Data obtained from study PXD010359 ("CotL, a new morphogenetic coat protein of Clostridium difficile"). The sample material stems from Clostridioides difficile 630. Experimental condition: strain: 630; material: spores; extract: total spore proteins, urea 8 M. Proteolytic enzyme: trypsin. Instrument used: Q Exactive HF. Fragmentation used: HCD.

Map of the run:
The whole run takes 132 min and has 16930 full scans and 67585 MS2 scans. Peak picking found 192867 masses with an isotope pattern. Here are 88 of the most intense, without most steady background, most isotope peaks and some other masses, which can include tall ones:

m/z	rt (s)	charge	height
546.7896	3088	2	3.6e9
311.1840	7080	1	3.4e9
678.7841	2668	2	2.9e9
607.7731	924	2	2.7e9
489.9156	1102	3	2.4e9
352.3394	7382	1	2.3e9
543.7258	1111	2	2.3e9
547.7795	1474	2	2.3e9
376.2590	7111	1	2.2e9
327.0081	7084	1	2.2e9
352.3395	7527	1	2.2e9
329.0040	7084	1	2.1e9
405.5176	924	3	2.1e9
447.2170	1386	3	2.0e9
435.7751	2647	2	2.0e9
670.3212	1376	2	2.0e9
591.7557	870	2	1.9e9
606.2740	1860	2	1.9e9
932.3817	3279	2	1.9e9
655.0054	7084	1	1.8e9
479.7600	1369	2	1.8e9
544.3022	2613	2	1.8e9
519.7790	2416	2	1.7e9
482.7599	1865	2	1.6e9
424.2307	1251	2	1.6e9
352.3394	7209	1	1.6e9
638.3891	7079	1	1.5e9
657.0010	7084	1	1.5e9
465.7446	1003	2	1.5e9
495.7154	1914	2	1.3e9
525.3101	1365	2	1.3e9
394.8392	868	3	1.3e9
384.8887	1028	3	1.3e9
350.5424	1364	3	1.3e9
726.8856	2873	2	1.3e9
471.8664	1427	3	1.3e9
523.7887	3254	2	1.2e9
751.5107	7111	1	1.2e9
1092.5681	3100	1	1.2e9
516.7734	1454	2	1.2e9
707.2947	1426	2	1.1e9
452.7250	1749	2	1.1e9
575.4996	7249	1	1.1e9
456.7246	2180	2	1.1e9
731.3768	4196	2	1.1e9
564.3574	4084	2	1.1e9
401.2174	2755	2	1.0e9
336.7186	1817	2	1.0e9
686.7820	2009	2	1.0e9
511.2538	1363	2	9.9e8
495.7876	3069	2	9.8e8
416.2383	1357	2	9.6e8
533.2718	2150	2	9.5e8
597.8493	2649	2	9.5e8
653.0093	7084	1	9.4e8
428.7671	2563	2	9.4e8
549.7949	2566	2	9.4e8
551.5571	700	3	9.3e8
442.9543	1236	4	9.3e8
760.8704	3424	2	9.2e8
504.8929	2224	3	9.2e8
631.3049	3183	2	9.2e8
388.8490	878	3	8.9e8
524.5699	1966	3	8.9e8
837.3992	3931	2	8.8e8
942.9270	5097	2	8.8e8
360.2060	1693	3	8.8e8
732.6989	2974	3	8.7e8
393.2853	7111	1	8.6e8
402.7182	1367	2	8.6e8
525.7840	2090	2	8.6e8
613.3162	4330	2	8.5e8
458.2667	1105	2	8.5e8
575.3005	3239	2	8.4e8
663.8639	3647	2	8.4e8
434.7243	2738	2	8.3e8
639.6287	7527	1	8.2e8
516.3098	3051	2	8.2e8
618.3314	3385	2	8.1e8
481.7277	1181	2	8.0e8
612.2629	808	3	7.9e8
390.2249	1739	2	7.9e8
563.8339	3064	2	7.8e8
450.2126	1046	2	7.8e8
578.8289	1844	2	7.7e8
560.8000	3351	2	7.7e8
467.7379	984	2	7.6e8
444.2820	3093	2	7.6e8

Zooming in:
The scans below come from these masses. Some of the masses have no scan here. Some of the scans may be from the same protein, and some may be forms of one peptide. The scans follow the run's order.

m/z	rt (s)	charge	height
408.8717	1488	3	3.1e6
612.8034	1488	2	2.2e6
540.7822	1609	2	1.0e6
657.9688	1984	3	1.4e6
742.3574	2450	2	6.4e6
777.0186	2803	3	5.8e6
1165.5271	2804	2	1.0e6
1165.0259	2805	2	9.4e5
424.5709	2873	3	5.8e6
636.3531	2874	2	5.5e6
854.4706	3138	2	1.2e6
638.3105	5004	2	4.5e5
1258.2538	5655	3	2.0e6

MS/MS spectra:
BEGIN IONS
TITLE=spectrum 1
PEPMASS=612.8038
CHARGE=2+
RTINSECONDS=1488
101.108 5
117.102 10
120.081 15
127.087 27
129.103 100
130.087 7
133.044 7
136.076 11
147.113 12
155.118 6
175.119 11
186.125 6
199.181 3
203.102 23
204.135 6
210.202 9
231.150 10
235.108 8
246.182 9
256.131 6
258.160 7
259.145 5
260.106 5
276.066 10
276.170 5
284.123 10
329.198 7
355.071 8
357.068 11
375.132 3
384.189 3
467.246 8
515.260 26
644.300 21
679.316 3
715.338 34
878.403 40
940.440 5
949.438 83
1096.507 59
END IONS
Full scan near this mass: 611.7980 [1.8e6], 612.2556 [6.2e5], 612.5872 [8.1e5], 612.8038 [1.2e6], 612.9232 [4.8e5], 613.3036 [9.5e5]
Fragment ions: 175.12: y1+, 515.26: y5+, 644.30: y6+, 715.34: y7+, 878.40: y8+, 949.44: y9+, 1096.51: y10+, 276.17: b2+, 384.19: b7++, 258.16: b2-H2O+, 259.15: b2-NH3+, 329.20: b3-H2O+, 101.11: a1+, 235.11: internal AY, 284.12: internal GPE, 120.08: Imm-F, 136.08: Imm-Y
Top candidate: KFAYAEGGPER, 99%

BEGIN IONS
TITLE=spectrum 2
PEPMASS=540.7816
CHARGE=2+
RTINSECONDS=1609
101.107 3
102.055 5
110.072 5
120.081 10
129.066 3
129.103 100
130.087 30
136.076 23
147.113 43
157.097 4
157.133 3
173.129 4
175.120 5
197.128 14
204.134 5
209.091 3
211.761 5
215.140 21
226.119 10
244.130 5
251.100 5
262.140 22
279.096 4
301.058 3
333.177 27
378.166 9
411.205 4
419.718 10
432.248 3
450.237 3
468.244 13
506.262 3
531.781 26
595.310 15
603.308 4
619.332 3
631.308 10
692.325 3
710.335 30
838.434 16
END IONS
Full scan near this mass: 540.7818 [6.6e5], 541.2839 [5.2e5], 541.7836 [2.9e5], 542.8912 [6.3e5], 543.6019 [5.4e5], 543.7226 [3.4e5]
Fragment ions: 147.11: y1+, 262.14: y2+, 333.18: y3+, 432.25: y4+, 595.31: y5+, 710.34: y6+, 838.43: y7+, 419.72: y7++, 129.10: y1-H2O+, 130.09: y1-NH3+, 244.13: y2-H2O+, 692.33: y6-H2O+, 411.21: y7-NH3++, 468.24: b4-H2O+, 631.31: b5-H2O+, 102.06: a1+, 215.14: a2+, 531.78: precursor-H2O++, 251.10: internal DY-CO, 279.10: internal DY, 378.17: internal DYV, 506.26: internal KDYV, 101.11: Imm-K, 136.08: Imm-Y
Top candidate: ELKDYVADK, 99%

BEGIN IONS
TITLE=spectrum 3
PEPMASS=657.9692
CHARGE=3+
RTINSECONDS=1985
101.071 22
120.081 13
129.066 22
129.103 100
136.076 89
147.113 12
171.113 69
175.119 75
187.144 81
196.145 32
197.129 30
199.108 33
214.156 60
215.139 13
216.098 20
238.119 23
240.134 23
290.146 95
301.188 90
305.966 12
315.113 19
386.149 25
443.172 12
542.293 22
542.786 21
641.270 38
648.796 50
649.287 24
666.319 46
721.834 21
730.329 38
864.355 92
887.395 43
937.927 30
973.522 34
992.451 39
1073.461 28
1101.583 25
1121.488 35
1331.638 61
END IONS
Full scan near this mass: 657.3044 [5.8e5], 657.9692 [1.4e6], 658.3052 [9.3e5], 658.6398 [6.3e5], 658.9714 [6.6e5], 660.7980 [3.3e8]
Fragment ions: 175.12: y1+, 290.15: y2+, 864.36: y7+, 992.45: y8+, 1121.49: y9+, 1331.64: y11+, 666.32: y11++, 887.40: y15++, 937.93: y16++, 199.11: b2+, 641.27: b6+, 721.83: y12-NH3++, 238.12: b3-H2O+, 171.11: a2+, 315.11: internal GPC(cam), 386.15: internal PC(cam)Q, 443.17: internal GPC(cam)Q, 101.07: Imm-Q
Top candidate: PTGPC(cam)QPIEKGEC(cam)LDDR, 99%

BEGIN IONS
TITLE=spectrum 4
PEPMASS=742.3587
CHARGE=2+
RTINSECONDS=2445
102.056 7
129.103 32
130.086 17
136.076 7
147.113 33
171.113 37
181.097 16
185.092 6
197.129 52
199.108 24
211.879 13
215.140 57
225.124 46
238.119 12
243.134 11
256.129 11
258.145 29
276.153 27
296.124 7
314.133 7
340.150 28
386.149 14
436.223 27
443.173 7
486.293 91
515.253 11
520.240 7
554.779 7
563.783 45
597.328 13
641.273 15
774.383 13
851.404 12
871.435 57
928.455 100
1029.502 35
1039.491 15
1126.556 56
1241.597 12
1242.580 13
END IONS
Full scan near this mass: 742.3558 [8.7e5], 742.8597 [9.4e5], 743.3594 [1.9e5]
Fragment ions: 147.11: y1+, 276.15: y2+, 486.29: y4+, 774.38: y6+, 871.44: y7+, 436.22: y7++, 928.46: y8+, 1029.50: y9+, 515.25: y9++, 1126.56: y10+, 563.78: y10++, 1241.60: y11+, 243.13: b2+, 129.10: y1-H2O+, 130.09: y1-NH3+, 258.15: y2-H2O+, 597.33: y5-NH3+, 554.78: y10-H2O++, 225.12: b2-H2O+, 340.15: b3-H2O+, 102.06: a1+, 215.14: a2+, 171.11: internal PT-CO, 181.10: internal PT-H2O, 199.11: internal PT, 238.12: internal PTG-H2O, 256.13: internal PTG, 296.12: internal DPT-H2O, 314.13: internal DPT, 386.15: internal PC(cam)Q, 443.17: internal GPC(cam)Q, 641.27: internal PTGPC(cam)Q
Top candidate: ELDPTGPC(cam)QPIEK, 99%

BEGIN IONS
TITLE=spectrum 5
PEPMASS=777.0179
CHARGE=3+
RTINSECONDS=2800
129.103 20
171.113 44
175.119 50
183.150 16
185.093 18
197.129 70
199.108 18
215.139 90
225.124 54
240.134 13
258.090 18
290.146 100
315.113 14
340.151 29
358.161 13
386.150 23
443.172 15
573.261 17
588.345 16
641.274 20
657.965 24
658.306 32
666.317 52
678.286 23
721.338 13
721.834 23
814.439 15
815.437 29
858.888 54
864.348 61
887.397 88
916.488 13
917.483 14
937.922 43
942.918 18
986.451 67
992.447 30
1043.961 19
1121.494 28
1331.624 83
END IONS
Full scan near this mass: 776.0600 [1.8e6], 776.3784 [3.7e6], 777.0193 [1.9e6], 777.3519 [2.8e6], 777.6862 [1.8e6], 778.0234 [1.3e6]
Against scan 3, the neutral mass is about 357.15 Da heavier. Recurring here: that scan's y2+, y7+, y8+, y9+, y11+, y11++, y15++ and y16++.
Fragment ions: 175.12: y1+, 290.15: y2+, 678.29: y5+, 864.35: y7+, 992.45: y8+, 1121.49: y9+, 1331.62: y11+, 666.32: y11++, 858.89: y14++, 887.40: y15++, 937.92: y16++, 986.45: y17++, 657.97: y17+++, 1043.96: y18++, 358.16: b3+, 721.34: y12-H2O++, 721.83: y12-NH3++, 225.12: b2-H2O+, 340.15: b3-H2O+, 215.14: a2+, 171.11: internal PT-CO, 199.11: internal PT, 258.09: internal PC(cam), 315.11: internal GPC(cam), 386.15: internal PC(cam)Q, 443.17: internal GPC(cam)Q, 641.27: internal PTGPC(cam)Q, 658.31: y17+++ isotope
Top candidate: ELDPTGPC(cam)QPIEKGEC(cam)LDDR, 99%

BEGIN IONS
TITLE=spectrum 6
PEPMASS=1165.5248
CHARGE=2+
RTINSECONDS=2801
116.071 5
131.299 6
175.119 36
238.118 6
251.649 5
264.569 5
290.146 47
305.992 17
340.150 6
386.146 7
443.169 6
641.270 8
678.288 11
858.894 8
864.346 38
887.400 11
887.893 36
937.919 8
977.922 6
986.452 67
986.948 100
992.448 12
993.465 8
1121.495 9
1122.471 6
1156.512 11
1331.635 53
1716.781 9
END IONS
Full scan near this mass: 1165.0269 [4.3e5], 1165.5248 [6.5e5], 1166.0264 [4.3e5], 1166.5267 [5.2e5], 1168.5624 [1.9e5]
Fragment ions: 175.12: y1+, 290.15: y2+, 678.29: y5+, 864.35: y7+, 992.45: y8+, 1121.50: y9+, 1331.64: y11+, 1716.78: y14+, 858.89: y14++, 887.40: y15++, 937.92: y16++, 986.45: y17++, 977.92: y17-NH3++, 340.15: b3-H2O+, 1156.51: precursor-NH3++, 443.17: internal GPC(cam)Q, 641.27: internal PTGPC(cam)Q, 986.95: y17++ isotope
Top candidate: ELDPTGPC(cam)QPIEKGEC(cam)LDDR isolated at M+1, 99%

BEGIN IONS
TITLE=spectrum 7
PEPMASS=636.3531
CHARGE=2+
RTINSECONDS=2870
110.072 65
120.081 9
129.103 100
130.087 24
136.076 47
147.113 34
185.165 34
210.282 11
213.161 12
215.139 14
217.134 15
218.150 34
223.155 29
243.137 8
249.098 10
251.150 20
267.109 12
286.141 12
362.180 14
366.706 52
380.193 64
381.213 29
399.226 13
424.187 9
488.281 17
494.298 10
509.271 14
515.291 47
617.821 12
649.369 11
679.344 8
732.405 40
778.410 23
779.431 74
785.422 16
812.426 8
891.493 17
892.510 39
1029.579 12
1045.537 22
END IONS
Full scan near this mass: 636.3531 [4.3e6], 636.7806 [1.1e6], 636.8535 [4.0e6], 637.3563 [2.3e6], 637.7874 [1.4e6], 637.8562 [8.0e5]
Fragment ions: 147.11: y1+, 218.15: y2+, 381.21: y3+, 494.30: y4+, 779.43: y7+, 892.51: y8+, 1029.58: y9+, 515.29: y9++, 243.14: b2+, 380.19: b3+, 679.34: b6+, 778.41: b7+, 891.49: b8+, 129.10: y1-H2O+, 130.09: y1-NH3+, 362.18: b3-H2O+, 215.14: a2+, 185.17: internal VL-CO, 213.16: internal VL, 223.16: internal HI-CO, 249.10: internal EH-H2O, 251.15: internal HI, 267.11: internal EH, 286.14: internal GEV, 399.23: internal IGEV, 110.07: Imm-H, 136.08: Imm-Y
Top candidate: LEHIGEVLYAK, 99%

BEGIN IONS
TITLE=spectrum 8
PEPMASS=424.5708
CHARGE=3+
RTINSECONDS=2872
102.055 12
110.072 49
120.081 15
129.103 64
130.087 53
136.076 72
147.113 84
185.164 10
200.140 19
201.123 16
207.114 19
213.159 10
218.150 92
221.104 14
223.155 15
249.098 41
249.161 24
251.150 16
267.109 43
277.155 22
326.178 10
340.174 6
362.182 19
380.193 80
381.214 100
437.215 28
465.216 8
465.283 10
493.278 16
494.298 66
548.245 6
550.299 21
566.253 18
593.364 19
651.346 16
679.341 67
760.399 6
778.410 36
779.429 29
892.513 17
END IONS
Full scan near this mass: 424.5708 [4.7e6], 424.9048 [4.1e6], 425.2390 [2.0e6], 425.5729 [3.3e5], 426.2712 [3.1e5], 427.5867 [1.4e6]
Same neutral mass as scan 7, at another charge and at about the same time. Recurring here: that scan's b6+, b7+, y1+, y2+, y3+, y4+, y7+ and y8+.
Fragment ions: 147.11: y1+, 218.15: y2+, 381.21: y3+, 494.30: y4+, 593.36: y5+, 779.43: y7+, 892.51: y8+, 380.19: b3+, 493.28: b4+, 550.30: b5+, 679.34: b6+, 340.17: b6++, 778.41: b7+, 129.10: y1-H2O+, 130.09: y1-NH3+, 200.14: y2-H2O+, 201.12: y2-NH3+, 362.18: b3-H2O+, 760.40: b7-H2O+, 465.28: a4+, 651.35: a6+, 185.16: internal VL-CO, 213.16: internal VL, 223.16: internal HI-CO, 249.10: internal EH-H2O, 249.16: internal LY-CO, 251.15: internal HI, 267.11: internal EH, 277.16: internal LY, 437.22: internal EHIG, 102.06: Imm-E, 110.07: Imm-H, 136.08: Imm-Y
Top candidate: LEHIGEVLYAK, 99%

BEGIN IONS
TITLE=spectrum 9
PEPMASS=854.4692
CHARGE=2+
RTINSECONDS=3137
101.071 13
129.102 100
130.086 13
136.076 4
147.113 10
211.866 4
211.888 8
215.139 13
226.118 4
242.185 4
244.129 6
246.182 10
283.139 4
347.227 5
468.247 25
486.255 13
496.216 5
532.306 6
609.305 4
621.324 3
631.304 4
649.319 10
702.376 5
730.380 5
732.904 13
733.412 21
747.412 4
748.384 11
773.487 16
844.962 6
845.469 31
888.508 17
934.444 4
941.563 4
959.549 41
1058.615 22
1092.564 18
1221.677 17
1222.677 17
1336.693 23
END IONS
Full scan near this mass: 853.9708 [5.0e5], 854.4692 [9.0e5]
Fragment ions: 147.11: y1+, 246.18: y2+, 347.23: y3+, 532.31: y5+, 773.49: y7+, 888.51: y8+, 959.55: y9+, 1058.62: y10+, 1221.68: y11+, 1336.69: y12+, 732.90: y13++, 486.26: b4+, 649.32: b5+, 748.38: b6+, 934.44: b8+, 129.10: y1-H2O+, 130.09: y1-NH3+, 468.25: b4-H2O+, 631.30: b5-H2O+, 730.38: b6-H2O+, 215.14: a2+, 621.32: a5+, 844.96: precursor-H2O++, 242.19: internal LK, 244.13: internal KD, 136.08: Imm-Y, 733.41: y13++ isotope, 845.47: precursor-H2O++ isotope, 1222.68: y11+ isotope
Top candidate: ELKDYVADKLNATVK isolated at M+1, 99%

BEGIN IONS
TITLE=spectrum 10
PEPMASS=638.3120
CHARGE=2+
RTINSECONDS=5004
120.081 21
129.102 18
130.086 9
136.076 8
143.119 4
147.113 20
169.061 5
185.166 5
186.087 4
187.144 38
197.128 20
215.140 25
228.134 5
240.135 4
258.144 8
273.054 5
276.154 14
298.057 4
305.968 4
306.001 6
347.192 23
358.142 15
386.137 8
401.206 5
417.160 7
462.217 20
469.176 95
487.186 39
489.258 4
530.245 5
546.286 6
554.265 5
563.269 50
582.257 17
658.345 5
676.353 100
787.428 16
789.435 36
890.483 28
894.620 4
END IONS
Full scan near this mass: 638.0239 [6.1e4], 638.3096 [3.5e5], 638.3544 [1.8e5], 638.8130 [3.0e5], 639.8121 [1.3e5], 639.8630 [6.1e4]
Fragment ions: 147.11: y1+, 276.15: y2+, 347.19: y3+, 462.22: y4+, 563.27: y5+, 676.35: y6+, 789.44: y7+, 890.48: y8+, 273.05: b2+, 386.14: b3+, 487.19: b4+, 129.10: y1-H2O+, 130.09: y1-NH3+, 258.14: y2-H2O+, 658.35: y6-H2O+, 469.18: b4-H2O+, 582.26: b5-H2O+, 358.14: a3+, 187.14: internal IT-CO, 197.13: internal IT-H2O, 215.14: internal IT, 401.21: internal ITDA, 417.16: internal TDAE
Top candidate: C(pyrocam)EITIITDAEK, 75%

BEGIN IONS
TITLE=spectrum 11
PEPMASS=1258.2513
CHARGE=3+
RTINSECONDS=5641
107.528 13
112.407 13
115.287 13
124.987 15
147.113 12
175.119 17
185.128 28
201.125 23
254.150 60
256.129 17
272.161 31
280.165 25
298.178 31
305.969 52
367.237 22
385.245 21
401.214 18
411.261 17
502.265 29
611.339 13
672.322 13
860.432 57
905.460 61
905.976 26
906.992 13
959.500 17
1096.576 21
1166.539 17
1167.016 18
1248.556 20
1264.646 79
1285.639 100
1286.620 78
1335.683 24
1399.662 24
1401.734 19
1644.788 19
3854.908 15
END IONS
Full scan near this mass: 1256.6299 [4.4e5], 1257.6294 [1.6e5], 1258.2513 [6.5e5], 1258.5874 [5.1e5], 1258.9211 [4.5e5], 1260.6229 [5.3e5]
Fragment ions: 175.12: y1+, 401.21: y3+, 502.27: y4+, 860.43: y7+, 959.50: y8+, 1264.65: y11+, 1335.68: y12+, 1166.54: y20++, 185.13: b2+, 272.16: b3+, 385.25: b4+, 254.15: b3-H2O+, 367.24: b4-H2O+, 201.13: internal SL, 280.17: internal VTP-H2O, 298.18: internal VTP
Top candidate: LASLVDESVDTFYSC(cam)NLC(cam)QSFAPAHVC(cam)VVTPER isolated at M+1, 55% or LASLVDESVDTFYSC(cam)N(deam)LC(cam)QSFAPAHVC(cam)VVTPER, 25% or LASLVDESVDTFYSC(cam)NLC(cam)Q(deam)SFAPAHVC(cam)VVTPER, 5%
A deamidated peptide is hard to tell from a heavier isotope of the unmodified one.

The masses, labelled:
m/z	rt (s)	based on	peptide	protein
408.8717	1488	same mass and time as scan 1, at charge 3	KFAYAEGGPER	CO-methylating acetyl-CoA synthase (Q189S5)
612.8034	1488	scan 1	KFAYAEGGPER	CO-methylating acetyl-CoA synthase (Q189S5)
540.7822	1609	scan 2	ELKDYVADK	CO-methylating acetyl-CoA synthase (Q189S5)
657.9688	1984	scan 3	PTGPC(cam)QPIEKGEC(cam)LDDR	CO-methylating acetyl-CoA synthase (Q189S5)
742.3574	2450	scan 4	ELDPTGPC(cam)QPIEK	CO-methylating acetyl-CoA synthase (Q189S5)
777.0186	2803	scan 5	ELDPTGPC(cam)QPIEKGEC(cam)LDDR	CO-methylating acetyl-CoA synthase (Q189S5)
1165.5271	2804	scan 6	ELDPTGPC(cam)QPIEKGEC(cam)LDDR isolated at M+1	CO-methylating acetyl-CoA synthase (Q189S5)
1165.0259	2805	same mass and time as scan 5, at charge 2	ELDPTGPC(cam)QPIEKGEC(cam)LDDR	CO-methylating acetyl-CoA synthase (Q189S5)
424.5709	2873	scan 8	LEHIGEVLYAK	CO-methylating acetyl-CoA synthase (Q189S5)
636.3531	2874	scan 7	LEHIGEVLYAK	CO-methylating acetyl-CoA synthase (Q189S5)
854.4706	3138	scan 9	ELKDYVADKLNATVK isolated at M+1	CO-methylating acetyl-CoA synthase (Q189S5)
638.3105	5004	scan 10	C(pyrocam)EITIITDAEK (uncertain)	CO-methylating acetyl-CoA synthase (Q189S5), if the peptide is right
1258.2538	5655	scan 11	LASLVDESVDTFYSC(cam)NLC(cam)QSFAPAHVC(cam)VVTPER isolated at M+1 (uncertain)	CO-methylating acetyl-CoA synthase (Q189S5)

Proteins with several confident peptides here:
- Scans 1, 2, 3, 4, 5, 6, 7, 8, 9 and 11: 8 peptides of CO-methylating acetyl-CoA synthase (CD630_07280, Q189S5). These scans cover residues 420-430, 471-503, 520-539, 635-645 and 652-666 of its 708 residues. Scan 10 may belong here too.